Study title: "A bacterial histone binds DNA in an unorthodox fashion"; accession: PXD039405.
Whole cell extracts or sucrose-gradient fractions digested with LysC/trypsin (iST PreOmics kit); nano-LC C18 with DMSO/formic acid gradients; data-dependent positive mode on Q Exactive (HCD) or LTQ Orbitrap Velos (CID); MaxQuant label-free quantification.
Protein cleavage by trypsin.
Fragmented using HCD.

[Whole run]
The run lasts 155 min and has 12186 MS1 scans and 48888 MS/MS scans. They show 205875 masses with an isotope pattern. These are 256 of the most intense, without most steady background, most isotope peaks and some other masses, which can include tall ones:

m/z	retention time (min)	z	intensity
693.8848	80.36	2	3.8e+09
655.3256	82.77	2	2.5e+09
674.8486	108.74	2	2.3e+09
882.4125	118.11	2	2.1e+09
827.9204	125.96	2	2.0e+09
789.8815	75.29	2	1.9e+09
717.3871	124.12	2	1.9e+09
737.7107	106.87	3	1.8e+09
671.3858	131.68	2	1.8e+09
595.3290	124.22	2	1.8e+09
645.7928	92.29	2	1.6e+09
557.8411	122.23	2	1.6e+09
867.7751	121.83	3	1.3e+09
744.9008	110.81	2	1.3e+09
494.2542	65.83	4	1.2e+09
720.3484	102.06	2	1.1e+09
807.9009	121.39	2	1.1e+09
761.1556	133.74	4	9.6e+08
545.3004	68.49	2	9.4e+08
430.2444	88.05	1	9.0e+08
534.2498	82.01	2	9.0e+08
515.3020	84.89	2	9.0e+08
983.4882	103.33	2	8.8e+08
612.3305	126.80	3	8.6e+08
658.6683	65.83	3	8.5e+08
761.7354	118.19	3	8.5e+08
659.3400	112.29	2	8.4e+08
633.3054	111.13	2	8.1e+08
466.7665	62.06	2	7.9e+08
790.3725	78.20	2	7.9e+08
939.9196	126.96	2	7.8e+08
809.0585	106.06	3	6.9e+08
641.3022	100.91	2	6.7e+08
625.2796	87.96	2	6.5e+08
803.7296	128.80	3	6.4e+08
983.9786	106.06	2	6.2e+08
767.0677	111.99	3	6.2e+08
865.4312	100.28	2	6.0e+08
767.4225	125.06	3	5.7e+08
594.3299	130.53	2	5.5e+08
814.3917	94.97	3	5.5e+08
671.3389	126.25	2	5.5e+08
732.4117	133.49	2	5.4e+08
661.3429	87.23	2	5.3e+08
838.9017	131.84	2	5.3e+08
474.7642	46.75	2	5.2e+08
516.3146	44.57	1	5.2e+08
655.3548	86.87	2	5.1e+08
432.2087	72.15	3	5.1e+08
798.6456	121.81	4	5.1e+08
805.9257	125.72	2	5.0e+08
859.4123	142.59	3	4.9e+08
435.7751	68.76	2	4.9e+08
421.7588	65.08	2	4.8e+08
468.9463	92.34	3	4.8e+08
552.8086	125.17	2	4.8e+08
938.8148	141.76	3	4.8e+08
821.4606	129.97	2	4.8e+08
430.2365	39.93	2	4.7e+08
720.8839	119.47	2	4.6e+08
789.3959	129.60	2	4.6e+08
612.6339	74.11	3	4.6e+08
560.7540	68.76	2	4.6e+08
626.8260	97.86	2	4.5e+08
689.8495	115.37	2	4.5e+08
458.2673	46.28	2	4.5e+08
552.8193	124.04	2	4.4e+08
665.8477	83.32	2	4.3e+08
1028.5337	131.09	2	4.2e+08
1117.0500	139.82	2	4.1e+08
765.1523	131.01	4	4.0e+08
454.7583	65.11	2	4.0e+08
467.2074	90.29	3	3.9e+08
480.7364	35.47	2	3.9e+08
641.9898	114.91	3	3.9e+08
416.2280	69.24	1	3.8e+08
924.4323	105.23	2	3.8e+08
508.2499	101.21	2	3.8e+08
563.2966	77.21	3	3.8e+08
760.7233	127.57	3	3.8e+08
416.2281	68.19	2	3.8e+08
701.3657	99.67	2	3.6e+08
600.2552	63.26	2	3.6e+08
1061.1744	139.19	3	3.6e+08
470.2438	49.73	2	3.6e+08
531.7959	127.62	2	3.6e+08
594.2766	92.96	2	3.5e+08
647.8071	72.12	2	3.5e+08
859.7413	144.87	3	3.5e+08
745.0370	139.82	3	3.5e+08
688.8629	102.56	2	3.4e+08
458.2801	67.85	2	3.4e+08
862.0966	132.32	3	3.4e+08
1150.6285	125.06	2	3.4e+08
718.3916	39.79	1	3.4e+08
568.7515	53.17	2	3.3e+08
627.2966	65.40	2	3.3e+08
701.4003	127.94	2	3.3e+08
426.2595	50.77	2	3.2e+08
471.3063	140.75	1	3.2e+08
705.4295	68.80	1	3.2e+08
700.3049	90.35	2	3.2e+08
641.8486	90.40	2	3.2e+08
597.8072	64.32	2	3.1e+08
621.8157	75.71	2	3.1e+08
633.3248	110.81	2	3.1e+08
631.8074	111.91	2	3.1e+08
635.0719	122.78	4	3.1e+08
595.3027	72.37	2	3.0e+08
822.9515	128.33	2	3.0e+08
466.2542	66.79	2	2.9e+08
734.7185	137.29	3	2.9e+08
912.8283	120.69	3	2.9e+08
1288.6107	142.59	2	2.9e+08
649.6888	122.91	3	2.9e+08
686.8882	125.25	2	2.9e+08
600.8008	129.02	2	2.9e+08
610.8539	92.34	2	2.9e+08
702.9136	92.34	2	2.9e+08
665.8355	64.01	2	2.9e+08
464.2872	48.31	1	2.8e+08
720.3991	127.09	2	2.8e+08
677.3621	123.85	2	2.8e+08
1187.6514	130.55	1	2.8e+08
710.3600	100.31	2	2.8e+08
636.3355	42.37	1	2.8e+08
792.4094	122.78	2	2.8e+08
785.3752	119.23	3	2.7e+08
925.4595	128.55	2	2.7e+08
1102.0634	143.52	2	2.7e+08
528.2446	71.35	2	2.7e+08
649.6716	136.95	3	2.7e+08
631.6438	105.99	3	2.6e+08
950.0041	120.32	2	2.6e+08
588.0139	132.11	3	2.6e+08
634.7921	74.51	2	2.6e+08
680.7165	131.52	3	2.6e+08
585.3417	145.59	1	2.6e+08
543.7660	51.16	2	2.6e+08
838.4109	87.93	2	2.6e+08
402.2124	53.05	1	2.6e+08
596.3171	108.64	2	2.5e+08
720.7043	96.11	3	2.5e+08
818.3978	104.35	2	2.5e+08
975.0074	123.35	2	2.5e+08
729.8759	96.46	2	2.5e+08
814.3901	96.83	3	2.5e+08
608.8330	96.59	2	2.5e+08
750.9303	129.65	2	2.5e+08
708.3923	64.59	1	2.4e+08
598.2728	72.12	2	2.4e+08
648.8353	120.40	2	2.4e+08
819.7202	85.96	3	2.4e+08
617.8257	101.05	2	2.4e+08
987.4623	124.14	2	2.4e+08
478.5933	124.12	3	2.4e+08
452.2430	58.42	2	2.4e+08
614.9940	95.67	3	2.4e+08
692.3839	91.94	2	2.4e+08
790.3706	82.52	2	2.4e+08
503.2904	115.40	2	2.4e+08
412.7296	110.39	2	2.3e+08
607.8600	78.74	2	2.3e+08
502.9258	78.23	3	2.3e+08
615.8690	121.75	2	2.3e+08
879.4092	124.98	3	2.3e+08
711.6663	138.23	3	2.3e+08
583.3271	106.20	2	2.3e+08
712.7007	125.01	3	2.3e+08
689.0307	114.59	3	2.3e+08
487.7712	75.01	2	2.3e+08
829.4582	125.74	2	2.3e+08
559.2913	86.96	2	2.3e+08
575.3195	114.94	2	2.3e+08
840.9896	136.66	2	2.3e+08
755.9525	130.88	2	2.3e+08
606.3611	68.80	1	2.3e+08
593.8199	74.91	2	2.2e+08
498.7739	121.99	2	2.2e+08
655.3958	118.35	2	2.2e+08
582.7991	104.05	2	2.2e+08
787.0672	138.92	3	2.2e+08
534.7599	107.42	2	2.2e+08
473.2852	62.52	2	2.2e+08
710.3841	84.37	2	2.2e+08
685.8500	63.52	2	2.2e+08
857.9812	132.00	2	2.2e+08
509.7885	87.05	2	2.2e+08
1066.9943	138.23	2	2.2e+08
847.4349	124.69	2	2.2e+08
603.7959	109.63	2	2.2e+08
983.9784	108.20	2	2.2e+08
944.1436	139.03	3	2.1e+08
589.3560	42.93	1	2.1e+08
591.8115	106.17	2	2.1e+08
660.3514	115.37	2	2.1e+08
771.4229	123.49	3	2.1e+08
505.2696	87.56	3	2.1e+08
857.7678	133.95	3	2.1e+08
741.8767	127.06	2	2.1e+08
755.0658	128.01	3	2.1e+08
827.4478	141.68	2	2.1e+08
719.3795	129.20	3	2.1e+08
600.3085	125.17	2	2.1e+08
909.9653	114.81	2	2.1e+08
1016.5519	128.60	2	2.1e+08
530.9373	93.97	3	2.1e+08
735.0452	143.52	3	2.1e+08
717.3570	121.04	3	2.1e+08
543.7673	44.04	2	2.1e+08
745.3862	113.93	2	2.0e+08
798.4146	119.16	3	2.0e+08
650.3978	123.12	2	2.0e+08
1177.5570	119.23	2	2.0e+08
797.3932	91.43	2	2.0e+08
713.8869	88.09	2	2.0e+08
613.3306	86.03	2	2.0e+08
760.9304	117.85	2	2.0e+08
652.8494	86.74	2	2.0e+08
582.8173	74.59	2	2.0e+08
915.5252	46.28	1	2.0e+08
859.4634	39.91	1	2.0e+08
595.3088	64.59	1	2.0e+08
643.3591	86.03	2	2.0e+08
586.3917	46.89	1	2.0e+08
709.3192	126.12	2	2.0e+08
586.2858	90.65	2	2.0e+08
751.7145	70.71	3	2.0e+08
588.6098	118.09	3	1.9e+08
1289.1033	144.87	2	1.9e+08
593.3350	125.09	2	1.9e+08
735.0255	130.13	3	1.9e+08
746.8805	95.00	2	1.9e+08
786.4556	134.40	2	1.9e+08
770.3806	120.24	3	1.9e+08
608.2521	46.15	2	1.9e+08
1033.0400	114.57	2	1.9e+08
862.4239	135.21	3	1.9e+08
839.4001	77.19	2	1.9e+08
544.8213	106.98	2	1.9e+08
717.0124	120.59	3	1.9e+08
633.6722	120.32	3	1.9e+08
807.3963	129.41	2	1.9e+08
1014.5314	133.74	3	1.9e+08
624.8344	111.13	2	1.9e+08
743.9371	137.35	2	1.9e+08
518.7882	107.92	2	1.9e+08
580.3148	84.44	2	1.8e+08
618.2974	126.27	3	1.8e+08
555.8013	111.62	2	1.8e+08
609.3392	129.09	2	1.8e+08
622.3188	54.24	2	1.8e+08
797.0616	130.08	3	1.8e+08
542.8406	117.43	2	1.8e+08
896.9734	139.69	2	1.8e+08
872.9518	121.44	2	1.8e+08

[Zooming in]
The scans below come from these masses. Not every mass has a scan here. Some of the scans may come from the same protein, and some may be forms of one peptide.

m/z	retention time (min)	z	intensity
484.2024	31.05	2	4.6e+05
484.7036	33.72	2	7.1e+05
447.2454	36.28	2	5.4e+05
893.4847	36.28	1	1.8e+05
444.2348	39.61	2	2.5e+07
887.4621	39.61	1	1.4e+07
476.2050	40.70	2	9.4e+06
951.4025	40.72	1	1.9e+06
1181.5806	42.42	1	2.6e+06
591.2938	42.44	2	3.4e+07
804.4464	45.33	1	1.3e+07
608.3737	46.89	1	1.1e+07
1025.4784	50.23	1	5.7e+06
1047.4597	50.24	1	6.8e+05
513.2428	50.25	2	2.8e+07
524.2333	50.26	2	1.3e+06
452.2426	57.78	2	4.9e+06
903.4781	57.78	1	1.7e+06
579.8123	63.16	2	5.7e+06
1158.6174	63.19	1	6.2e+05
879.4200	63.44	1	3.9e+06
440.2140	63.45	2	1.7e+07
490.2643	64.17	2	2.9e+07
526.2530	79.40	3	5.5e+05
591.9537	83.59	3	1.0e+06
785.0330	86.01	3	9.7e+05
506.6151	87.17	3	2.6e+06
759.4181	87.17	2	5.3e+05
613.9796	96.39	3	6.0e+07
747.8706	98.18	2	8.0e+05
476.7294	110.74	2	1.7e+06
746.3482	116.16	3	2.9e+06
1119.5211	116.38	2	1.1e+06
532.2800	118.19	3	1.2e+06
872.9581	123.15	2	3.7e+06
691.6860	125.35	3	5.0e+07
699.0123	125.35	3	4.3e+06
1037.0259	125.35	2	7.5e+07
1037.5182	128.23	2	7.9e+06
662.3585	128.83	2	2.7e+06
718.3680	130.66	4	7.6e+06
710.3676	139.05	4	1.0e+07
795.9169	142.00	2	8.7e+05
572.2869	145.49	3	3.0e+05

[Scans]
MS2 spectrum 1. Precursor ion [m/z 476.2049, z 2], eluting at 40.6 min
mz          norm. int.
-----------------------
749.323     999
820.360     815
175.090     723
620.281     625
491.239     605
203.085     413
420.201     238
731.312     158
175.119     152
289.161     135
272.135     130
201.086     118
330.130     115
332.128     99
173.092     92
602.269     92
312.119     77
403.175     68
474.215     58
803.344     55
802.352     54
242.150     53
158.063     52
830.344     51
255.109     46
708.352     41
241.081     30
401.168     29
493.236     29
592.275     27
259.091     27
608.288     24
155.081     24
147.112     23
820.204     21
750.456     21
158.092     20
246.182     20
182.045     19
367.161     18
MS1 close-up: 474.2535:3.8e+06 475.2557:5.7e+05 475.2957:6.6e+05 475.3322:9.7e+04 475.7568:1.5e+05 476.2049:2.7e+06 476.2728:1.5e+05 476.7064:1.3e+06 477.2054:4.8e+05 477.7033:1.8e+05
Call: MAEEAMNR
Probability correct: 0.99
Annotation: y6+ at 749.323 | y7+ at 820.360 | a2+ at 175.090 | y5+ at 620.281 | y4+ at 491.239 | b2+ at 203.085 | y3+ at 420.201 | y6-H2O+ at 731.312 | y1+ at 175.119 | y2+ at 289.161 | y2-NH3+ at 272.135 | AE internal at 201.086 | AEE internal at 330.130 | b3+ at 332.128 | AE-CO internal at 173.092 | y5-H2O+ at 602.269 | AEE-H2O internal at 312.119 | y3-NH3+ at 403.175 | y4-NH3+ at 474.215 | y7-H2O+ at 802.352 | EE-H2O internal at 241.081 | AEEA internal at 401.168 | EE internal at 259.091 | y1-NH3+ at 158.092

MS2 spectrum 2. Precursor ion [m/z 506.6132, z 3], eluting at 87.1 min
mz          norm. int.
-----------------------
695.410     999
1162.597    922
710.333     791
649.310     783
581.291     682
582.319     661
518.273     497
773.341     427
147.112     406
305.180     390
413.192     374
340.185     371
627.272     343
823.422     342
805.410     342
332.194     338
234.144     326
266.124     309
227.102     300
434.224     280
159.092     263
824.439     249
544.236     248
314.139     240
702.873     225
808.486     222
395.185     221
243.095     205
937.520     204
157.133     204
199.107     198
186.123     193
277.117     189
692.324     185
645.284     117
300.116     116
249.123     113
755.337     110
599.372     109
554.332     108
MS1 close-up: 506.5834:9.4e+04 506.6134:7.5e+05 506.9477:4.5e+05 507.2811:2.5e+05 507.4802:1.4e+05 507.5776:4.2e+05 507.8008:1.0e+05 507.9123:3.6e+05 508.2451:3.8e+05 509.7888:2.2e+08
Call: LGGKPELLEFEASK
Probability correct: 0.99
Annotation: b7+ at 695.410 | y10+ at 1162.597 | y6+ at 710.333 | y5+ at 581.291 | b6+ at 582.319 | y1+ at 147.112 | y3+ at 305.180 | PEL internal at 340.185 | y7+ at 823.422 | y7-H2O+ at 805.410 | y2+ at 234.144 | PE internal at 227.102 | y4+ at 434.224 | y13++ at 702.873 | b8+ at 808.486 | b9+ at 937.520 | PE-CO internal at 199.107 | GK internal at 186.123 | EF internal at 277.117 | y6-H2O+ at 692.324 | EF-CO internal at 249.123 | a6+ at 554.332

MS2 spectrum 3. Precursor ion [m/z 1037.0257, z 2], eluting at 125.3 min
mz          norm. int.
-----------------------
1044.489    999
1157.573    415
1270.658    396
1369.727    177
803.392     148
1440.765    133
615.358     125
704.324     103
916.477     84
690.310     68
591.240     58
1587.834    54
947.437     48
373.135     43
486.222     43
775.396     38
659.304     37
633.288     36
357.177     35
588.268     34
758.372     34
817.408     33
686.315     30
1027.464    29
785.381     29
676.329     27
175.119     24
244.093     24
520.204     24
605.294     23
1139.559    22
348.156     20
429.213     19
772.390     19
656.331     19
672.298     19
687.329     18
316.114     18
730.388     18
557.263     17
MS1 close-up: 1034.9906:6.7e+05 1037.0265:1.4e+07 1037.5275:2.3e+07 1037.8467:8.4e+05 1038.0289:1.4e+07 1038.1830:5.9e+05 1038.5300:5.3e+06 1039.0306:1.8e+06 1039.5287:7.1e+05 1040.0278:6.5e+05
Call: LGGEEFAVILPGC[+57.0215]DAQAAVR
Probability correct: 0.99
Annotation: y10+ at 1044.489 | y11+ at 1157.573 | y12+ at 1270.658 | y13+ at 1369.727 | b8+ at 803.392 | y14+ at 1440.765 | y6+ at 615.358 | b7+ at 704.324 | b9+ at 916.477 | y15+ at 1587.834 | y9+ at 947.437 | GGEE internal at 373.135 | b5+ at 486.222 | a8+ at 775.396 | b6+ at 633.288 | b4+ at 357.177 | b7-H2O+ at 686.315 | y10-NH3+ at 1027.464 | b8-H2O+ at 785.381 | a7+ at 676.329 | y1+ at 175.119 | GGE internal at 244.093 | a6+ at 605.294 | y11-H2O+ at 1139.559 | EFA internal at 348.156 | GEE internal at 316.114 | y7+ at 730.388

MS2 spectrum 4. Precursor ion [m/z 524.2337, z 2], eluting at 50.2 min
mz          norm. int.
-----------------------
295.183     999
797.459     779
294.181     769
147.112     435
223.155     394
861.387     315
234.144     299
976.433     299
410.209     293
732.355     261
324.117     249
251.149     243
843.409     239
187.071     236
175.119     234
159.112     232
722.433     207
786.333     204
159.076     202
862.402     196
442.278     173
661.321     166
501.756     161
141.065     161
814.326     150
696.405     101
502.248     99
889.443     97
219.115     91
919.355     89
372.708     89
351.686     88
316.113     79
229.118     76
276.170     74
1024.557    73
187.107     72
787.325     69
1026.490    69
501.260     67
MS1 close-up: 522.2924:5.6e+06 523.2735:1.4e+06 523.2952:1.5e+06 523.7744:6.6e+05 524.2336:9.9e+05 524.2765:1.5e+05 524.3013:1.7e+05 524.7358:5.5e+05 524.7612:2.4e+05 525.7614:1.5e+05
Call: ADEALYESK, carrying a sodium ion in place of a proton (+21.982 Da) at an undetermined site
Probability correct: 0.90
Annotation: y1+ at 147.112 | y7+ at 861.387 | y2+ at 234.144 | y8+ at 976.433 | y6+ at 732.355 | b2+ at 187.071 | a2+ at 159.076 | y5+ at 661.321 | b7+ at 814.326 | b3+ at 316.113

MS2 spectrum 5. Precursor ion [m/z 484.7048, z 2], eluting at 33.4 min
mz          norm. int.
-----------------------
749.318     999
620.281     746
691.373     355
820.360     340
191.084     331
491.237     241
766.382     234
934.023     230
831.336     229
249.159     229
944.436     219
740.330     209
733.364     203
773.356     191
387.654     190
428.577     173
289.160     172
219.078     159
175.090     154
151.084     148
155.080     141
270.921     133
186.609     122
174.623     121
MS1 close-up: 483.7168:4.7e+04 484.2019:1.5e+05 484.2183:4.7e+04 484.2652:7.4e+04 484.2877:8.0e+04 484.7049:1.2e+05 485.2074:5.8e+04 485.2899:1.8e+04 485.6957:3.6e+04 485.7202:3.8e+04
Call: M[+15.9949]AEEAMNR at M+1
Probability correct: 0.99
Annotation: y6+ at 749.318 | y5+ at 620.281 | y7+ at 820.360 | a2+ at 191.084 | y4+ at 491.237 | y2+ at 289.160 | b2+ at 219.078 | b2-CH4SO+ at 155.080

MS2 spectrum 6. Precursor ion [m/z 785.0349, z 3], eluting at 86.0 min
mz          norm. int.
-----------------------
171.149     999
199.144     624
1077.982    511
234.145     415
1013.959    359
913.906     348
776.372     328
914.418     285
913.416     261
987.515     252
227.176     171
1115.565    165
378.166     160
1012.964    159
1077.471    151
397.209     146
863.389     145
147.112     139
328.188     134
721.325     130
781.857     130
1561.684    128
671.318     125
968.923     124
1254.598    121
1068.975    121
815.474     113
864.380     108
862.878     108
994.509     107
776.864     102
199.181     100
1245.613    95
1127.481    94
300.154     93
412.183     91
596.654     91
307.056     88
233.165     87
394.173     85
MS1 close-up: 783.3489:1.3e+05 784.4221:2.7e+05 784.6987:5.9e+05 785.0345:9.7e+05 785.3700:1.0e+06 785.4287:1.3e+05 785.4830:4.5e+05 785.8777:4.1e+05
Call: VVEAQTYC[+57.0215]FNEDRTELYSK at M+1
Probability correct: 0.99
Annotation: a2+ at 171.149 | b2+ at 199.144 | y17++ isotope at 1077.982 | y2+ at 234.145 | y14++ at 913.416 | y16++ at 1012.964 | y17++ at 1077.471 | y3+ at 397.209 | y1+ at 147.112 | b3+ at 328.188 | y12+ at 1561.684 | y15-NH3++ at 968.923 | y10+ at 1254.598 | y17-NH3++ at 1068.975 | y13++ at 862.878 | VEA internal at 300.154

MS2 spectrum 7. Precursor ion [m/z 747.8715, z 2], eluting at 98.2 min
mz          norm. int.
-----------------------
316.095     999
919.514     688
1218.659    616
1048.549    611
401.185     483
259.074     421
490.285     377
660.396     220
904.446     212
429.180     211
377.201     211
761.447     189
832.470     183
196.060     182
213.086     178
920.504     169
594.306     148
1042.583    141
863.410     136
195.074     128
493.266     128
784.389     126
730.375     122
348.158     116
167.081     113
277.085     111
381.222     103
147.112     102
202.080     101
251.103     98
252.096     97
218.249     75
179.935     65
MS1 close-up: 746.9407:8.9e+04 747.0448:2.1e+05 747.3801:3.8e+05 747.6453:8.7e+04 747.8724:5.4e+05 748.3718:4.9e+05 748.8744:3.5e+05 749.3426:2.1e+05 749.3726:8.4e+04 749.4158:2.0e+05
Call: EM[+15.9949]GLESATGILTEK
Probability correct: 0.99
Annotation: b3-H2O+ at 316.095 | y9+ at 919.514 | y12+ at 1218.659 | y10+ at 1048.549 | b2-H2O+ at 259.074 | y4+ at 490.285 | y6+ at 660.396 | b4-H2O+ at 429.180 | y3+ at 377.201 | y7+ at 761.447 | y8+ at 832.470 | b2-CH4SO+ at 213.086 | b2+ at 277.085 | y7++ at 381.222 | y1+ at 147.112

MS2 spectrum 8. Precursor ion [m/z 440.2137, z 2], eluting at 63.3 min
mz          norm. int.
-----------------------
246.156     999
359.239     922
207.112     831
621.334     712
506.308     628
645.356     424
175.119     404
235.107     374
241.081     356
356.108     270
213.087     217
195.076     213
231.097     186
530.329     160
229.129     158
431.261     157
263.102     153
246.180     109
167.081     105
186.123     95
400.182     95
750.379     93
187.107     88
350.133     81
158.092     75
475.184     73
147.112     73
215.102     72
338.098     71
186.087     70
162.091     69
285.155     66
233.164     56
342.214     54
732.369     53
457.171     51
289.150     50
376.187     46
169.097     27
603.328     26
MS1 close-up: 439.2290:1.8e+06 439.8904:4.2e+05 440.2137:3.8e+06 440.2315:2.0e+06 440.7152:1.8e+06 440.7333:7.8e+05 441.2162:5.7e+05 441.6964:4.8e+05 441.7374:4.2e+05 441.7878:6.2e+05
Call: EEDFIAR
Probability correct: 0.99
Annotation: y2+ at 246.156 | y3+ at 359.239 | y5+ at 621.334 | y4+ at 506.308 | y1+ at 175.119 | DF-CO internal at 235.107 | b2-H2O+ at 241.081 | b3-H2O+ at 356.108 | a2+ at 231.097 | y2-NH3+ at 229.129 | DF internal at 263.102 | y6+ at 750.379 | y1-NH3+ at 158.092 | y3-NH3+ at 342.214 | y6-H2O+ at 732.369 | DFI internal at 376.187 | y5-H2O+ at 603.328

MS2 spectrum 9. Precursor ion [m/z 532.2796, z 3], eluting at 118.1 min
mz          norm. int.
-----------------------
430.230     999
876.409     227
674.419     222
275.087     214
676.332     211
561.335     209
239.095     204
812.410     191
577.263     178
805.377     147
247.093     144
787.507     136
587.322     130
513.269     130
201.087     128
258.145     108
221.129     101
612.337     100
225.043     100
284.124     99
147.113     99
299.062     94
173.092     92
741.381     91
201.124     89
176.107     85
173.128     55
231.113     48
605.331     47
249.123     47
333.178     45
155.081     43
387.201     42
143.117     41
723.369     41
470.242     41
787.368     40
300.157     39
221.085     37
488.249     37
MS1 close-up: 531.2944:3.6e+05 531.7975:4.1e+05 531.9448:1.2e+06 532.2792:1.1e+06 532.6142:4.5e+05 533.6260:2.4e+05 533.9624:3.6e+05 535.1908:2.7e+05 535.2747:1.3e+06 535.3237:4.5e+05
Call: FTVSLGIAEVM[+15.9949]PGEK at M+1
Probability correct: 0.99
Annotation: y4+ at 430.230 | y8+ at 876.409 | y6+ at 676.332 | y8-CH4SO+ at 812.410 | y5+ at 577.263 | y7+ at 805.377 | b6-H2O+ at 587.322 | y5-CH4SO+ at 513.269 | AE internal at 201.087 | y2-H2O+ at 258.145 | a2+ at 221.129 | y6-CH4SO+ at 612.337 | PGE internal at 284.124 | y1+ at 147.113 | AE-CO internal at 173.092 | y7-CH4SO+ at 741.381 | TV internal at 201.124 | TV-CO internal at 173.128 | b2-H2O+ at 231.113 | b6+ at 605.331 | b2+ at 249.123 | y3+ at 333.178 | PG internal at 155.081 | y7-H2O+ at 787.368 | AEV internal at 300.157

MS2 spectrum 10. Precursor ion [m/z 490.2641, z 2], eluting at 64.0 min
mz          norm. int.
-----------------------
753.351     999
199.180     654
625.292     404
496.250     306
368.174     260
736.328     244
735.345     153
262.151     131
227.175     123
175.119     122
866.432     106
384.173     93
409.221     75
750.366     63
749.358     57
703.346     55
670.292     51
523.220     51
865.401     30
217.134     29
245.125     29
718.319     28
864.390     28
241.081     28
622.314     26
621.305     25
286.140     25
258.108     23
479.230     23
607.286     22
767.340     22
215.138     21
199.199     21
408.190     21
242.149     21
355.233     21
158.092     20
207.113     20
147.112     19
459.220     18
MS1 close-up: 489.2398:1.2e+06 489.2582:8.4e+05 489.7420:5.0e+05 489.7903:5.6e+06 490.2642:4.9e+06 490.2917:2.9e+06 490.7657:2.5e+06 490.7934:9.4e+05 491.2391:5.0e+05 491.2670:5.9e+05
Call: LLQESFSR
Probability correct: 0.50
Not ruled out: LIQESFSR (prob. 0.50)
Annotation under the best match: y6+ at 753.351 | a2+ at 199.180 | y5+ at 625.292 | y4+ at 496.250 | y6-H2O++ at 368.174 | y6-NH3+ at 736.328 | y6-H2O+ at 735.345 | y2+ at 262.151 | b2+ at 227.175 | y1+ at 175.119 | y7+ at 866.432 | y3+ at 409.221 | y2-NH3+ at 245.125 | QE internal at 258.108 | y5-H2O+ at 607.286 | LQ internal at 242.149 | b3+ at 355.233 | y1-NH3+ at 158.092

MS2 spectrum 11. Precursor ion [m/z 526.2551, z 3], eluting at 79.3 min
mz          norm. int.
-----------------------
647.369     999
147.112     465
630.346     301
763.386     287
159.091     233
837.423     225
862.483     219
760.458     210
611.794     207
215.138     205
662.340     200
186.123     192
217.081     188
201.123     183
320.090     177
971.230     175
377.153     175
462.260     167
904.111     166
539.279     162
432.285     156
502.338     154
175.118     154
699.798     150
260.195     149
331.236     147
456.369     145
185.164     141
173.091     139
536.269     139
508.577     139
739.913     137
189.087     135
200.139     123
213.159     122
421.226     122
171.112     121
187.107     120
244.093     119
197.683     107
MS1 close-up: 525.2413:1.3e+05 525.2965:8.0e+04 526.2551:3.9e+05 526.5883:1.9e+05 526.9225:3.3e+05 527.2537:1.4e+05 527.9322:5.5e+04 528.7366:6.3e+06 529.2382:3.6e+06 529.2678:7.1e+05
Call: M[+15.9949]DGHSSWLNTTALK
Probability correct: 0.95
Annotation: y6+ at 647.369 | y1+ at 147.112 | y6-NH3+ at 630.346 | imm W at 159.091 | y7+ at 760.458 | b3+ at 320.090 | y4+ at 432.285 | y2+ at 260.195 | y3+ at 331.236

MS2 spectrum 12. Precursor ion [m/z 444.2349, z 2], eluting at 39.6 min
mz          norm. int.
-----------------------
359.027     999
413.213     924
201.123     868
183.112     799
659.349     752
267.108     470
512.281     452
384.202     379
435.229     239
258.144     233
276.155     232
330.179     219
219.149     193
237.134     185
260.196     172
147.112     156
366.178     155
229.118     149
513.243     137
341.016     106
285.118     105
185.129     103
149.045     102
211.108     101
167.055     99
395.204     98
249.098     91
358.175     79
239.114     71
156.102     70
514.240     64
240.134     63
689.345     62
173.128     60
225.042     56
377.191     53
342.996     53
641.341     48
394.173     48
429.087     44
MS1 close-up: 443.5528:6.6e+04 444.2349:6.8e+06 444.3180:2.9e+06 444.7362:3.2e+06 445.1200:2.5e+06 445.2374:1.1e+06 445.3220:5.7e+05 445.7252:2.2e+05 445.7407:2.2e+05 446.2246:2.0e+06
Call: EVFVHEK
Probability correct: 0.99
Annotation: y3+ at 413.213 | a2+ at 201.123 | y5+ at 659.349 | HE internal at 267.108 | y4+ at 512.281 | FVH internal at 384.202 | p-H2O++ at 435.229 | y2-H2O+ at 258.144 | y2+ at 276.155 | y5++ at 330.179 | VH internal at 237.134 | y1+ at 147.112 | VHE internal at 366.178 | b2+ at 229.118 | FVHE internal at 513.243 | b2-H2O+ at 211.108 | y3-H2O+ at 395.204 | HE-H2O internal at 249.098 | b3-H2O+ at 358.175 | HE-CO internal at 239.114 | y5-H2O+ at 641.341

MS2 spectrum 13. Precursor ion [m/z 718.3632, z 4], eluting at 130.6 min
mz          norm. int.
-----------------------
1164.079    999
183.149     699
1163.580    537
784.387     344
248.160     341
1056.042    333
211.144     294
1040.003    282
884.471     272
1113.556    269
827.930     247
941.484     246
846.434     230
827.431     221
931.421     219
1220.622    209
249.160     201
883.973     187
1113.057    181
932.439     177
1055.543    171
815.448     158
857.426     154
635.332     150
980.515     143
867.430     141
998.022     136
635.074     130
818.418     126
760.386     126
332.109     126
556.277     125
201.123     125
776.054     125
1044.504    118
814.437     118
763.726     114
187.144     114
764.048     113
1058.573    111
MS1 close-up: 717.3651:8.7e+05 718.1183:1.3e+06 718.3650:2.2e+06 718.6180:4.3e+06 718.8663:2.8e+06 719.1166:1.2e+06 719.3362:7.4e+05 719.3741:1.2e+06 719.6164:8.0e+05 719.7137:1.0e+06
Call: YLQLHEIDKDPM[+15.9949]TLIIM[+15.9949]DIDFFK
Probability correct: 0.60
Annotation: y7+ at 931.421 | a2+ at 249.160 | b14++ at 857.426 | y4+ at 556.277 | y8+ at 1044.504

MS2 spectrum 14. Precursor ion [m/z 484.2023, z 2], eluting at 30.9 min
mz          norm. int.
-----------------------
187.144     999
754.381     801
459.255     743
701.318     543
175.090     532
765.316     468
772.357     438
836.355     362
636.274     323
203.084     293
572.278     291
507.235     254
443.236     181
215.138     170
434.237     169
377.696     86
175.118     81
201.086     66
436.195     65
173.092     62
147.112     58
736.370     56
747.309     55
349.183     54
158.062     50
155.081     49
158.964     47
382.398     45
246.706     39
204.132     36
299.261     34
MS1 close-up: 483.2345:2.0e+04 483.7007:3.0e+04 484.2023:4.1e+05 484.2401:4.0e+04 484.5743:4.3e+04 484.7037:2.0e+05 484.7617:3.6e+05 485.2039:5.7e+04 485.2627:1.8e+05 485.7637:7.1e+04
Against scan 1, this peptide measures about 15.99 Da heavier. Shared peaks include scan 1's b2+ and y1+. Moved by the same mass: scan 1's y3+ to 436.195, y4+ to 507.235, y5+ to 636.274, y6+ to 765.316, y7+ to 836.355.
Call: MAEEAM[+15.9949]NR
Probability correct: 0.99
Annotation: y6-CH4SO+ at 701.318 | a2+ at 175.090 | y6+ at 765.316 | y7-CH4SO+ at 772.357 | y7+ at 836.355 | y5+ at 636.274 | b2+ at 203.084 | y5-CH4SO+ at 572.278 | y4+ at 507.235 | y4-CH4SO+ at 443.236 | y1+ at 175.118 | y3+ at 436.195 | y6-H2O+ at 747.309

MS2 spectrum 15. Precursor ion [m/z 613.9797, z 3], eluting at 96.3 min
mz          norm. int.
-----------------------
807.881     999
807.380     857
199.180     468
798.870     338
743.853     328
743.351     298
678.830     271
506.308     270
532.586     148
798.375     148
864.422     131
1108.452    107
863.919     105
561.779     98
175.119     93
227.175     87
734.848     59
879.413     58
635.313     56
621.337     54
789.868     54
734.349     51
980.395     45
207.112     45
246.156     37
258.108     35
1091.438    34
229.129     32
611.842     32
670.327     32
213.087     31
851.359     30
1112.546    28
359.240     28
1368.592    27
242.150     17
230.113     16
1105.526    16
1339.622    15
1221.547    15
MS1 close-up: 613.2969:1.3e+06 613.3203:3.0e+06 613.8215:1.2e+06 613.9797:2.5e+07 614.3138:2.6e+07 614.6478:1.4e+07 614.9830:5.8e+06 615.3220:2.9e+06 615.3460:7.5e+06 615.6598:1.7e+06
Call: LLQESFSREEDFIAR
Probability correct: 0.50
Not ruled out: LIQESFSREEDFIAR (prob. 0.50)
Annotation under the best match: y13++ isotope at 807.881 | y13++ at 807.380 | a2+ at 199.180 | y13-NH3++ at 798.870 | y12++ isotope at 743.853 | y12++ at 743.351 | y11++ at 678.830 | y4+ at 506.308 | y13-H2O++ at 798.375 | y14++ isotope at 864.422 | y14++ at 863.919 | y9++ at 561.779 | y1+ at 175.119 | b2+ at 227.175 | y12-H2O++ isotope at 734.848 | y7+ at 879.413 | y10++ at 635.313 | y5+ at 621.337 | y12-H2O++ at 734.349 | y2+ at 246.156 | QE internal at 258.108 | y2-NH3+ at 229.129 | y3+ at 359.240 | LQ internal at 242.150 | QE-CO internal at 230.113 | y9-NH3+ at 1105.526 | y11-NH3+ at 1339.622

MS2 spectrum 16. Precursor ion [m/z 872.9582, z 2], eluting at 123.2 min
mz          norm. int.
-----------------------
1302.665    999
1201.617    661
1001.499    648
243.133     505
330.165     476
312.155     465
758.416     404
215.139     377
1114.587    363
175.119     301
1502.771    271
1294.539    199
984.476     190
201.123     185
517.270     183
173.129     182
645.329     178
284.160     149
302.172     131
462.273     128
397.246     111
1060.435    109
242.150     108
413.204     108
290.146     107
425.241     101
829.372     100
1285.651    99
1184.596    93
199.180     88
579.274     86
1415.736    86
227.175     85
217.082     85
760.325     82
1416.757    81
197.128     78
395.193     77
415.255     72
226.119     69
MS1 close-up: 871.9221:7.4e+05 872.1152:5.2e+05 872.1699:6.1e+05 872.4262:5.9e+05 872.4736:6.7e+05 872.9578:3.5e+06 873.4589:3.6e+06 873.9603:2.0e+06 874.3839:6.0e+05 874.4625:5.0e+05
Call: LESITSLQDLQNLDR
Probability correct: 0.99
Annotation: y11+ at 1302.665 | y10+ at 1201.617 | y8+ at 1001.499 | b2+ at 243.133 | b3+ at 330.165 | b3-H2O+ at 312.155 | y6+ at 758.416 | a2+ at 215.139 | y9+ at 1114.587 | y1+ at 175.119 | y13+ at 1502.771 | y8-NH3+ at 984.476 | SI internal at 201.123 | y4+ at 517.270 | SI-CO internal at 173.129 | y5+ at 645.329 | a3+ at 302.172 | LQ internal at 242.150 | y2+ at 290.146 | b4-H2O+ at 425.241 | y11-NH3+ at 1285.651 | y10-NH3+ at 1184.596 | y12+ at 1415.736 | ES internal at 217.082 | ITSL internal at 415.255

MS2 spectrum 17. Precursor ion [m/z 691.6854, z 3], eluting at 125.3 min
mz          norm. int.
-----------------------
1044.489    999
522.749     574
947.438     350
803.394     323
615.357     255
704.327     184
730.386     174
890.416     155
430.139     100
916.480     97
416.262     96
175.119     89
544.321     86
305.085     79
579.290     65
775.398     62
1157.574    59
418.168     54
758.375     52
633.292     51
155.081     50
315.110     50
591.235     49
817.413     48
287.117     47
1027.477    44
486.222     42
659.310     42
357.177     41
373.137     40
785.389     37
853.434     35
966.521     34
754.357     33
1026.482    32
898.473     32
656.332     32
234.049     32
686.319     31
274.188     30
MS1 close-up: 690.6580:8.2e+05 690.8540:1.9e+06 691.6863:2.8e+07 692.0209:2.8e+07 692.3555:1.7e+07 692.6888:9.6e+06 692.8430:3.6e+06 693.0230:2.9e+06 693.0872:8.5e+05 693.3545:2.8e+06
The same neutral mass as scan 3, at another charge and at about the same time. The peaks in common include scan 3's b8+, b9+, y1+, y6+, y7+, y9+, y10+ and y11+.
Call: LGGEEFAVILPGC[+57.0215]DAQAAVR
Probability correct: 0.99
Annotation: y10+ at 1044.489 | y10++ at 522.749 | y9+ at 947.438 | b8+ at 803.394 | y6+ at 615.357 | b7+ at 704.327 | y7+ at 730.386 | y8+ at 890.416 | PGC[+57.0215]D internal at 430.139 | b9+ at 916.480 | y4+ at 416.262 | y1+ at 175.119 | y5+ at 544.321 | y11++ at 579.290 | a8+ at 775.398 | y11+ at 1157.574 | b6+ at 633.292 | PG internal at 155.081 | PGC[+57.0215] internal at 315.110 | b5+ at 486.222 | b4+ at 357.177 | GGEE internal at 373.137 | b8-H2O+ at 785.389 | y10-H2O+ at 1026.482 | b9-H2O+ at 898.473 | b7-H2O+ at 686.319 | y2+ at 274.188

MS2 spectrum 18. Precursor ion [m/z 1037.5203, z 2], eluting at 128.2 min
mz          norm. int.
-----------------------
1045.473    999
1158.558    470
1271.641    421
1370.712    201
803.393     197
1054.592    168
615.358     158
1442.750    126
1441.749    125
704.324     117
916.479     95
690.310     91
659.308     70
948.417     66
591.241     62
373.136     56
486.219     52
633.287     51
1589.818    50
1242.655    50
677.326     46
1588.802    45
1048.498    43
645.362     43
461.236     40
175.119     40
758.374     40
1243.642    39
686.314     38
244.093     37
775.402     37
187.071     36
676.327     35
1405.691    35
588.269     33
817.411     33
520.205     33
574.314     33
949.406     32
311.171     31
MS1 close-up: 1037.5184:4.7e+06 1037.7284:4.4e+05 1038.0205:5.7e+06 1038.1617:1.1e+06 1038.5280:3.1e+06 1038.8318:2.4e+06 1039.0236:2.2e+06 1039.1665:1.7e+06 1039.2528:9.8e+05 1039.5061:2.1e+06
Call: no confident match

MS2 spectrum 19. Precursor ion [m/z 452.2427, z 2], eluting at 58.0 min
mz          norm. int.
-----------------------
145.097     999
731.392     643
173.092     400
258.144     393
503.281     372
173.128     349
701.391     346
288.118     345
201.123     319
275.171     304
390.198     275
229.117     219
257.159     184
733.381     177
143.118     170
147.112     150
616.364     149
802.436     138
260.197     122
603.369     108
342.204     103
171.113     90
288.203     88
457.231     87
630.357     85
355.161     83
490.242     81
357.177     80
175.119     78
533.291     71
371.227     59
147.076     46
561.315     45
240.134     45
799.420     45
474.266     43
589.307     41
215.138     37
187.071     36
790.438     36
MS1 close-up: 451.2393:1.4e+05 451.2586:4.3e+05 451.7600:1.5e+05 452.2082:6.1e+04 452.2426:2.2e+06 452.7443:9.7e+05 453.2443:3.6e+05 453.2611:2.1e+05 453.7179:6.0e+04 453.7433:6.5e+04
Call: TADILDQK
Probability correct: 0.99
Annotation: a2+ at 145.097 | y6+ at 731.392 | b2+ at 173.092 | y2-NH3+ at 258.144 | y4+ at 503.281 | b3+ at 288.118 | DI-CO internal at 201.123 | y2+ at 275.171 | y3+ at 390.198 | DI internal at 229.117 | y2-H2O+ at 257.159 | y1+ at 147.112 | y5+ at 616.364 | y7+ at 802.436 | DIL internal at 342.204 | DILD internal at 457.231 | LDQ internal at 357.177 | AD internal at 187.071

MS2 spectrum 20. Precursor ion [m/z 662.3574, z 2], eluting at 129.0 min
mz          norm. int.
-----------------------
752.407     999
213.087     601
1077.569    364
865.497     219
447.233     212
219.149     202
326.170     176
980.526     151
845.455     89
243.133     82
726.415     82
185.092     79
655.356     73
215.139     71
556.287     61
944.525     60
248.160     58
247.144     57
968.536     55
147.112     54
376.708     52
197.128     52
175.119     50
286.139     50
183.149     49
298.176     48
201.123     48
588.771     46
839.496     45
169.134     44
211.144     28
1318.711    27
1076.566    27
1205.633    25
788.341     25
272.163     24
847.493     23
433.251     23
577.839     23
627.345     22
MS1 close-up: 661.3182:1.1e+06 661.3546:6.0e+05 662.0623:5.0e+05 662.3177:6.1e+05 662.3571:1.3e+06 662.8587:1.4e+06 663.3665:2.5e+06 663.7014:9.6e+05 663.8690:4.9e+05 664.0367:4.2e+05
Call: VFPDIPVYFAR
Probability correct: 0.99
Annotation: y6+ at 752.407 | PD internal at 213.087 | y9+ at 1077.569 | y7+ at 865.497 | a2+ at 219.149 | PDI internal at 326.170 | y8+ at 980.526 | PD-CO internal at 185.092 | y5+ at 655.356 | y4+ at 556.287 | b2+ at 247.144 | y6++ at 376.708 | PV internal at 197.128 | y1+ at 175.119 | IP-CO internal at 183.149 | PV-CO internal at 169.134 | IP internal at 211.144 | y7++ at 433.251

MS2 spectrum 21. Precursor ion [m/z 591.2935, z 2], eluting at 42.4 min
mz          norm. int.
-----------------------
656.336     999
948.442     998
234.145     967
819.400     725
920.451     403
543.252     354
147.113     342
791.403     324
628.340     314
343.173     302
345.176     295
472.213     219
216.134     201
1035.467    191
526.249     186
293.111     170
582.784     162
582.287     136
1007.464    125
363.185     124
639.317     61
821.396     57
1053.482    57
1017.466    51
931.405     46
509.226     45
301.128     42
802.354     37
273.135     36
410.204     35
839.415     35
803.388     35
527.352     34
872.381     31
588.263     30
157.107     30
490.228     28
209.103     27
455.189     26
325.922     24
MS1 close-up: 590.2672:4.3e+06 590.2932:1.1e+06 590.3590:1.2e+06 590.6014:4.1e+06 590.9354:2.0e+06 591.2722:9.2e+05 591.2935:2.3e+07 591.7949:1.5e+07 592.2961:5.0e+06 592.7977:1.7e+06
Relative to scan 4, this peptide measures about 134.12 Da heavier. The peaks in common include scan 4's y1+ and y2+. Moved by the same mass: that scan's b7+ to 948.442 (b8+ here).
Call: RADEALYESK
Probability correct: 0.99
Annotation: b6+ at 656.336 | b8+ at 948.442 | y2+ at 234.145 | b7+ at 819.400 | a8+ at 920.451 | b5+ at 543.252 | y1+ at 147.113 | a7+ at 791.403 | a6+ at 628.340 | b3+ at 343.173 | y3-H2O+ at 345.176 | b4+ at 472.213 | y2-H2O+ at 216.134 | b9+ at 1035.467 | y4+ at 526.249 | YE internal at 293.111 | p-NH3++ at 582.784 | p-H2O++ at 582.287 | y9-H2O+ at 1007.464 | y3+ at 363.185 | y7-H2O+ at 821.396 | b9-H2O+ at 1017.466 | y4-NH3+ at 509.226 | b7++ at 410.204 | y7+ at 839.415 | b4-NH3+ at 455.189

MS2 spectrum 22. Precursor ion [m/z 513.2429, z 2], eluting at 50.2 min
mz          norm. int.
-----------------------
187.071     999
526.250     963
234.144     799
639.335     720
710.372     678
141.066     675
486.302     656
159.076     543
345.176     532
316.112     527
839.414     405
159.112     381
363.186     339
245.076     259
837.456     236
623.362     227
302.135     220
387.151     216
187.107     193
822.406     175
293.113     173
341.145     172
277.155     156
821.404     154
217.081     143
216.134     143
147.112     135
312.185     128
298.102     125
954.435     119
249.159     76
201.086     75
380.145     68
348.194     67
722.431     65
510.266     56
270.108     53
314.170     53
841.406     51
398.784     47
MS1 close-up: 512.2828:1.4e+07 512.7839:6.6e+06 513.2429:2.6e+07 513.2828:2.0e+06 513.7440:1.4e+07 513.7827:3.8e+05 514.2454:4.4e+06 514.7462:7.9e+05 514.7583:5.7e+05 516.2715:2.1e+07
Against scan 4, this peptide measures about 21.98 Da lighter. Shared peaks include that scan's b2+, b3+, y1+ and y2+. Moved by the same mass: scan 4's y5+ to 639.335, y6+ to 710.372, y7+ to 839.414, y8+ to 954.435.
Call: ADEALYESK
Probability correct: 0.99
Annotation: b2+ at 187.071 | y4+ at 526.250 | y2+ at 234.144 | y5+ at 639.335 | y6+ at 710.372 | a2+ at 159.076 | y3-H2O+ at 345.176 | b3+ at 316.112 | y7+ at 839.414 | y3+ at 363.186 | DE internal at 245.076 | b4+ at 387.151 | YE internal at 293.113 | LY internal at 277.155 | y7-H2O+ at 821.404 | ES internal at 217.081 | y2-H2O+ at 216.134 | y1+ at 147.112 | b3-H2O+ at 298.102 | y8+ at 954.435 | LY-CO internal at 249.159 | EA internal at 201.086 | YES internal at 380.145 | ALY internal at 348.194 | EAL internal at 314.170

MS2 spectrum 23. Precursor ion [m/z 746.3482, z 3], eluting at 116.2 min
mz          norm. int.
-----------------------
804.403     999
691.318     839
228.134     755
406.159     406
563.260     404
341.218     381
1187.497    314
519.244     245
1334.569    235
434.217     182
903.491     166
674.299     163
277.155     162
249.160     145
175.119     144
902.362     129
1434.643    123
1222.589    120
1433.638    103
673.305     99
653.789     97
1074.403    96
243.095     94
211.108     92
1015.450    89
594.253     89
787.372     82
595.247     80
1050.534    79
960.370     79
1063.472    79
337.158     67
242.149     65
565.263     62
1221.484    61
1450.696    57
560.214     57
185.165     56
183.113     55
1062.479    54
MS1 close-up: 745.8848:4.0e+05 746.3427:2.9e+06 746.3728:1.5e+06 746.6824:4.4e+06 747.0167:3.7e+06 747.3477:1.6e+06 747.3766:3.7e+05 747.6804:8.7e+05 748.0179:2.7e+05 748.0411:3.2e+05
Call: INDSYGHDIGDFVLQEC[+57.0215]VR
Probability correct: 0.99
Annotation: y6+ at 804.403 | y5+ at 691.318 | b2+ at 228.134 | y4+ at 563.260 | VLQ internal at 341.218 | b11+ at 1187.497 | b12+ at 1334.569 | y3+ at 434.217 | y5-NH3+ at 674.299 | y1+ at 175.119 | b8+ at 902.362 | b13+ isotope at 1434.643 | y10+ at 1222.589 | b13+ at 1433.638 | y5-H2O+ at 673.305 | b2-NH3+ at 211.108 | b9+ at 1015.450 | b11++ at 594.253 | y6-NH3+ at 787.372 | y8+ at 1050.534 | y5-H2O++ at 337.158 | LQ internal at 242.149 | y12+ at 1450.696 | y18++ at 1062.479

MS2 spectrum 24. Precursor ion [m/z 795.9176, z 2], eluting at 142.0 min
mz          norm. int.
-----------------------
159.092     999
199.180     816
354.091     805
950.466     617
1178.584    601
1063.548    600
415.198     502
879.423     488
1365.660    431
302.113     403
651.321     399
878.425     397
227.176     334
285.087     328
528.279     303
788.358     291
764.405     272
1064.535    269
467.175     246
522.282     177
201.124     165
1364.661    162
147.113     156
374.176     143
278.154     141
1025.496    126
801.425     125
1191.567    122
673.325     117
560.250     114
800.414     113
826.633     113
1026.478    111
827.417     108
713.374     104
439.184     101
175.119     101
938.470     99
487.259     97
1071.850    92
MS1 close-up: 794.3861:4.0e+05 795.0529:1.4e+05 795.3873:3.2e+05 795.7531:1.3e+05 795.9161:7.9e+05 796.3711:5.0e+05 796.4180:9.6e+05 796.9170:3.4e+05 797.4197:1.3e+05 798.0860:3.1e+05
Call: ILWDLADIEMIMK
Probability correct: 0.99
Annotation: imm W at 159.092 | a2+ at 199.180 | y8+ at 950.466 | y10+ at 1178.584 | y9+ at 1063.548 | LWD internal at 415.198 | y7+ at 879.423 | WD internal at 302.113 | y5+ at 651.321 | b2+ at 227.176 | b4+ at 528.279 | y6+ at 764.405 | y4+ at 522.282 | y11+ at 1364.661 | y1+ at 147.113 | IEM internal at 374.176 | y2+ at 278.154 | b7+ at 827.417 | IEMI internal at 487.259

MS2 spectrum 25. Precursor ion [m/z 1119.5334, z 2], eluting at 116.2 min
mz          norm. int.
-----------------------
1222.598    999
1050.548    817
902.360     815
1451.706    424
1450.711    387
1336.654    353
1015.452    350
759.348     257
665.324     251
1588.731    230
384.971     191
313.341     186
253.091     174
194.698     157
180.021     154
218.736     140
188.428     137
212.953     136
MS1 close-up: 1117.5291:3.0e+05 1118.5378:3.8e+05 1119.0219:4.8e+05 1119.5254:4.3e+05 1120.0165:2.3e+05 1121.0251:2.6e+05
Call: INDSYGHDIGDFVLQEC[+57.0215]VR at M+1
Probability correct: 0.60
Annotation: y10+ at 1222.598 | y8+ at 1050.548 | y12+ isotope at 1451.706 | y12+ at 1450.711 | b9+ at 1015.452

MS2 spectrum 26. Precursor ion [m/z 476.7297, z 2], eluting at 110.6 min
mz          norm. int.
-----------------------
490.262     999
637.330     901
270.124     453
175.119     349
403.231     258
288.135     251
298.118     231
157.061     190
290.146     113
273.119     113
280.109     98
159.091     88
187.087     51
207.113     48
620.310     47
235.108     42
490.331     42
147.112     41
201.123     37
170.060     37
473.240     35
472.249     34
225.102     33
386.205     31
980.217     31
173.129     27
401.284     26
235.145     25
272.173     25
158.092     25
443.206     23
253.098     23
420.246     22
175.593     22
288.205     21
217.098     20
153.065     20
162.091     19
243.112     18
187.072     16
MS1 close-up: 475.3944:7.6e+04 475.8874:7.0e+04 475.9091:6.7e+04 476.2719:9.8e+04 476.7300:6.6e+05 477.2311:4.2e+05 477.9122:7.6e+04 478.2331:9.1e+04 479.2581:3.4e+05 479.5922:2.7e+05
Call: EWFSLDR
Probability correct: 0.99
Annotation: y4+ at 490.262 | y5+ at 637.330 | y1+ at 175.119 | y3+ at 403.231 | a2+ at 288.135 | b2-H2O+ at 298.118 | y2+ at 290.146 | y2-NH3+ at 273.119 | imm W at 159.091 | FS-CO internal at 207.113 | y5-NH3+ at 620.310 | FS internal at 235.108 | SL internal at 201.123 | y4-NH3+ at 473.240 | y4-H2O+ at 472.249 | y3-NH3+ at 386.205 | SL-CO internal at 173.129 | y1-NH3+ at 158.092 | FS-H2O internal at 217.098

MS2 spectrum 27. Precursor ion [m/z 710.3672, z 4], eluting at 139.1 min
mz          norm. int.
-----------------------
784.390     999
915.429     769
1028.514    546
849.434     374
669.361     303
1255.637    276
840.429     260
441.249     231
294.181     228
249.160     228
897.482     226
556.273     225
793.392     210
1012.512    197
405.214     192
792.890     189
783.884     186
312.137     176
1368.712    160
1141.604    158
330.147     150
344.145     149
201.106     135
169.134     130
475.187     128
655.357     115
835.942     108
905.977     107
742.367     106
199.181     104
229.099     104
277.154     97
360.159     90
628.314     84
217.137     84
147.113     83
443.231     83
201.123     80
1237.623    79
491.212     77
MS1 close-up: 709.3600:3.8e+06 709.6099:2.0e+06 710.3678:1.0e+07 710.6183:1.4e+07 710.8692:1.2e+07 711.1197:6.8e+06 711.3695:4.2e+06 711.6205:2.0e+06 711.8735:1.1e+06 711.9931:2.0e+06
Call: YLQLHEIDKDPMTLIIMDIDFFK
Probability correct: 0.99
Annotation: y7+ at 915.429 | y8+ at 1028.514 | b14++ at 849.434 | y5+ at 669.361 | b10+ at 1255.637 | b14-H2O++ at 840.429 | y3+ at 441.249 | y2+ at 294.181 | a2+ at 249.160 | b7+ at 897.482 | y4+ at 556.273 | b13++ isotope at 793.392 | b8+ at 1012.512 | b3+ at 405.214 | b13++ at 792.890 | b13-H2O++ at 783.884 | PMT-H2O internal at 312.137 | y9+ at 1141.604 | PMT internal at 330.147 | DID internal at 344.145 | PM-CO internal at 201.106 | MDID internal at 475.187 | b5+ at 655.357 | b15++ at 905.977 | b12++ at 742.367 | PM internal at 229.099 | b2+ at 277.154 | IMD internal at 360.159 | b10++ at 628.314 | y1+ at 147.113 | PMTL internal at 443.231 | b10-H2O+ at 1237.623 | DIDF internal at 491.212

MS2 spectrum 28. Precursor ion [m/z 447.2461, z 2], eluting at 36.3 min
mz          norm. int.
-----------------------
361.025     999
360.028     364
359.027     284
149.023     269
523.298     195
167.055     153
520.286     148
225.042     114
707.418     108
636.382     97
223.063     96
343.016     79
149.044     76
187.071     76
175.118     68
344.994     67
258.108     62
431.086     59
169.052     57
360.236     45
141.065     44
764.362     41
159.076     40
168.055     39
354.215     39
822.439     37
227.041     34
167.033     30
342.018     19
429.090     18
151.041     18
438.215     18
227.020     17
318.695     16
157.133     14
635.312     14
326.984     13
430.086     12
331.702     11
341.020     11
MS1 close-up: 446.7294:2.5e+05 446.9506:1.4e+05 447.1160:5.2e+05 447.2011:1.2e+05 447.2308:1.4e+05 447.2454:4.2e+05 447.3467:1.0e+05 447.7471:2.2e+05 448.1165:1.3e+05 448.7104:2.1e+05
Call: ADALYK[+57.0215]R
Probability correct: 0.90
Annotation: y3+ at 523.298 | y5+ at 707.418 | y4+ at 636.382 | b2+ at 187.071 | y1+ at 175.118 | b3+ at 258.108 | y2+ at 360.236 | a2+ at 159.076 | y5++ at 354.215 | y6+ at 822.439 | y4++ at 318.695

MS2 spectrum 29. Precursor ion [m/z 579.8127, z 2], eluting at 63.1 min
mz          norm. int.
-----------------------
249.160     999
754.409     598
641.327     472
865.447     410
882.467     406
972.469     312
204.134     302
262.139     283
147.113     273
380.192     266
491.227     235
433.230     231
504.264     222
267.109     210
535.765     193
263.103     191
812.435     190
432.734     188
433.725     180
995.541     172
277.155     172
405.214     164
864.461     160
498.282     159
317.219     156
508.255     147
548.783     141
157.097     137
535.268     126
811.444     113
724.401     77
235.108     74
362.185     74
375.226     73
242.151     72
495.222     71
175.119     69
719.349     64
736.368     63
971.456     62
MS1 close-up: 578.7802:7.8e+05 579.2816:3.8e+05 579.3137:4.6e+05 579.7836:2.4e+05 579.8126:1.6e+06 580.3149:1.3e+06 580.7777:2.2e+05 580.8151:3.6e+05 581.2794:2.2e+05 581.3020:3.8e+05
Relative to scan 27, the neutral mass is about 1679.83 Da lighter. The peaks in common include scan 27's b2+, b3+ and y1+.
Call: YLQLHEIDK
Probability correct: 0.99
Annotation: a2+ at 249.160 | y6+ at 754.409 | y5+ at 641.327 | y7-NH3+ at 865.447 | y7+ at 882.467 | y2+ at 262.139 | y1+ at 147.113 | LHE internal at 380.192 | y7-NH3++ at 433.230 | y4+ at 504.264 | HE internal at 267.109 | y7-H2O++ at 432.734 | y8+ at 995.541 | b2+ at 277.155 | b3+ at 405.214 | y7-H2O+ at 864.461 | y8++ at 498.282 | QLHE internal at 508.255 | LHE-H2O internal at 362.185 | y3+ at 375.226 | LQ internal at 242.151 | HEID internal at 495.222

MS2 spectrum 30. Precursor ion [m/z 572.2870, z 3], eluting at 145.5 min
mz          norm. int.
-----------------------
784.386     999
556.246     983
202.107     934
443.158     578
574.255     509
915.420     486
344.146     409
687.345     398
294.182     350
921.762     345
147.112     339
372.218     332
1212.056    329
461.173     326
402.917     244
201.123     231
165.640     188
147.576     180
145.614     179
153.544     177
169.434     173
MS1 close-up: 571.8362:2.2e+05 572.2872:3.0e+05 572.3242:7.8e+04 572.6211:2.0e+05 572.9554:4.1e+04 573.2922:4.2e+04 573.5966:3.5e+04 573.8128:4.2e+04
Against scan 27, this peptide measures about 1123.60 Da lighter. The peaks in common include scan 27's y1+, y2+ and y7+.
Call: DPM[+15.9949]TLIIMDIDFFK
Probability correct: 0.99
Annotation: y6+ at 784.386 | b5-H2O+ at 556.246 | b4-H2O+ at 443.158 | b5+ at 574.255 | y7+ at 915.420 | DID internal at 344.146 | b6+ at 687.345 | y2+ at 294.182 | y1+ at 147.112 | b4+ at 461.173

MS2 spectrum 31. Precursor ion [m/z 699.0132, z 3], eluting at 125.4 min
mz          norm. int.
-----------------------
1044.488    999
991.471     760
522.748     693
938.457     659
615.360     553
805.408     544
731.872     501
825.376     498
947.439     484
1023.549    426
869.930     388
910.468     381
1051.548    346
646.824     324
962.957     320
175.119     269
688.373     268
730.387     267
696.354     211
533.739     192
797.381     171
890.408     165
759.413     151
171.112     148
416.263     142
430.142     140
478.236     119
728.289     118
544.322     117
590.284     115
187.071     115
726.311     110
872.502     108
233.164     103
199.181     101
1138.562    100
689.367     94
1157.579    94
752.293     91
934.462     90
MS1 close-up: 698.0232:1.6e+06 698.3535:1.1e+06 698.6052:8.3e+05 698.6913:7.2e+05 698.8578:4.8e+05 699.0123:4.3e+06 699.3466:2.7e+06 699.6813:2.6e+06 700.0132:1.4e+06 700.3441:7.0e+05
Call: unidentified

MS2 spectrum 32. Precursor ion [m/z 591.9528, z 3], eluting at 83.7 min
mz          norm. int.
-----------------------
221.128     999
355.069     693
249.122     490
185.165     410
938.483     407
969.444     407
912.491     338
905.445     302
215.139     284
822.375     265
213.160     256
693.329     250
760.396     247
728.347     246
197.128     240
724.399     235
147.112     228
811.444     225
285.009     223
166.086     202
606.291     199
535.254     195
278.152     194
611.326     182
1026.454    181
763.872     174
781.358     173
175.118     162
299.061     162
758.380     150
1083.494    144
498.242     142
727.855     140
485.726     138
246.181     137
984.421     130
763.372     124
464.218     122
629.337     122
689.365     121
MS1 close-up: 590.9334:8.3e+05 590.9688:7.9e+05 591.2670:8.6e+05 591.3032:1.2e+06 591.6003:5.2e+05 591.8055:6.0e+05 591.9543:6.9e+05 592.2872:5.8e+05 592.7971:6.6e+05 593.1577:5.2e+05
Call: TFAPDC[+57.0215]HSVIEDGVVK
Probability correct: 0.45
Annotation: a2+ at 221.128 | b2+ at 249.122 | y1+ at 147.112 | y14++ isotope at 763.872 | y13++ at 727.855 | y2+ at 246.181 | y14++ at 763.372
Probably mixed in: ELAYMHAEGYAAGEMK [z=3] - y2+ at 278.152 | y4+ at 464.218 | y5+ at 535.254 | y6+ at 606.291 | y10+ at 1026.454

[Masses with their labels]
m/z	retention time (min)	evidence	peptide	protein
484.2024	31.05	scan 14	MAEEAM[+15.9949]NR	diguanylate cyclase (Q6MN29)
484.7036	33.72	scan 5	M[+15.9949]AEEAMNR at M+1	diguanylate cyclase (Q6MN29)
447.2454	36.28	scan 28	ADALYK[+57.0215]R	diguanylate cyclase (Q6MN29)
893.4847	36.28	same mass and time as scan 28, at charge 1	ADALYK[+57.0215]R	diguanylate cyclase (Q6MN29)
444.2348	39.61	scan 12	EVFVHEK	diguanylate cyclase (Q6MN29)
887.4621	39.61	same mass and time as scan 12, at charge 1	EVFVHEK	diguanylate cyclase (Q6MN29)
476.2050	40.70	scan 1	MAEEAMNR	diguanylate cyclase (Q6MN29)
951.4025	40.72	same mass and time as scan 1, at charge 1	MAEEAMNR	diguanylate cyclase (Q6MN29)
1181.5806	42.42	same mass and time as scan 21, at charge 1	RADEALYESK	diguanylate cyclase (Q6MN29)
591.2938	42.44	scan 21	RADEALYESK	diguanylate cyclase (Q6MN29)
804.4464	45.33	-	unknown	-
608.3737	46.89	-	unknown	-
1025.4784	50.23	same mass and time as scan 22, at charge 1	ADEALYESK	diguanylate cyclase (Q6MN29)
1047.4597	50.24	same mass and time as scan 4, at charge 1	ADEALYESK, carrying a sodium ion in place of a proton (+21.982 Da) at an undetermined site	diguanylate cyclase (Q6MN29)
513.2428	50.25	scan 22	ADEALYESK	diguanylate cyclase (Q6MN29)
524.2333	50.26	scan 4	ADEALYESK plus a sodium ion in place of a proton (+21.982 Da), site not determined	diguanylate cyclase (Q6MN29)
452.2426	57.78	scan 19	TADILDQK	Uncharacterized protein (Q6MIB7)
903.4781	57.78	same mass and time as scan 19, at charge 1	TADILDQK	Uncharacterized protein (Q6MIB7)
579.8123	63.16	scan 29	YLQLHEIDK	diguanylate cyclase (Q6MN29)
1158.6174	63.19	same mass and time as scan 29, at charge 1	YLQLHEIDK	diguanylate cyclase (Q6MN29)
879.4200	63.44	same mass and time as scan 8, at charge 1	EEDFIAR	diguanylate cyclase (Q6MN29)
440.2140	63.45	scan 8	EEDFIAR	diguanylate cyclase (Q6MN29)
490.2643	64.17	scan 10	LLQESFSR (I or L uncertain)	diguanylate cyclase (Q6MN29)
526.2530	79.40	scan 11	M[+15.9949]DGHSSWLNTTALK	Predicted metal-dependent hydrolase (Q6MI67)
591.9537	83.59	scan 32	TFAPDC[+57.0215]HSVIEDGVVK (only a guess)	Predicted metal-dependent hydrolase (Q6MI67), if the peptide is right
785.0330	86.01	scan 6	VVEAQTYC[+57.0215]FNEDRTELYSK at M+1	Uncharacterized protein (Q6MIB7)
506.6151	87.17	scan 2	LGGKPELLEFEASK	Uncharacterized protein (Q6MIB7)
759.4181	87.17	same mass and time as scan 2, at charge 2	LGGKPELLEFEASK	Uncharacterized protein (Q6MIB7)
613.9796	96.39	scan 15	LLQESFSREEDFIAR (I or L uncertain)	diguanylate cyclase (Q6MN29)
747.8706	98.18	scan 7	EM[+15.9949]GLESATGILTEK	Predicted metal-dependent hydrolase (Q6MI67)
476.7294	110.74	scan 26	EWFSLDR	Uncharacterized protein (Q6MIB7)
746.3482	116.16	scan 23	INDSYGHDIGDFVLQEC[+57.0215]VR	diguanylate cyclase (Q6MN29)
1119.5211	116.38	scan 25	INDSYGHDIGDFVLQEC[+57.0215]VR at M+1 (uncertain)	diguanylate cyclase (Q6MN29), if the peptide is right
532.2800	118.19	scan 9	FTVSLGIAEVM[+15.9949]PGEK at M+1	diguanylate cyclase (Q6MN29)
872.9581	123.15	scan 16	LESITSLQDLQNLDR	Predicted metal-dependent hydrolase (Q6MI67)
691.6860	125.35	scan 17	LGGEEFAVILPGC[+57.0215]DAQAAVR	diguanylate cyclase (Q6MN29)
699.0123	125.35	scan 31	unknown	-
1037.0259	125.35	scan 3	LGGEEFAVILPGC[+57.0215]DAQAAVR	diguanylate cyclase (Q6MN29)
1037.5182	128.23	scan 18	unknown	-
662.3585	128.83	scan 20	VFPDIPVYFAR	Predicted metal-dependent hydrolase (Q6MI67)
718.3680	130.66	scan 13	YLQLHEIDKDPM[+15.9949]TLIIM[+15.9949]DIDFFK (uncertain)	diguanylate cyclase (Q6MN29), if the peptide is right
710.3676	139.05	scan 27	YLQLHEIDKDPMTLIIMDIDFFK	diguanylate cyclase (Q6MN29)
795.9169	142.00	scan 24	ILWDLADIEMIMK	Predicted metal-dependent hydrolase (Q6MI67)
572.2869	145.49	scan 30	DPM[+15.9949]TLIIMDIDFFK	diguanylate cyclase (Q6MN29)

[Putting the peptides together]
- Scans 1, 3, 4, 5, 8, 9, 10, 12, 14, 15, 17, 21, 22, 23, 27, 28, 29 and 30: 14 peptides of diguanylate cyclase (Bd1434, Q6MN29). These scans cover residues 259-281, 283-344, 348-354 and 359-389 of its 408 residues. Scans 13 and 25 may belong here too.
- Scans 2, 6, 19 and 26: 4 peptides of Uncharacterized protein (Bd3248, Q6MIB7). These scans cover residues 9-27, 45-52 and 63-83 of its 106 residues.
- Scans 7, 11, 16, 20 and 24: 5 peptides of Predicted metal-dependent hydrolase (Bd3303, Q6MI67). These scans cover residues 27-41, 76-114 and 241-253 of its 422 residues. Scan 32 may belong here too.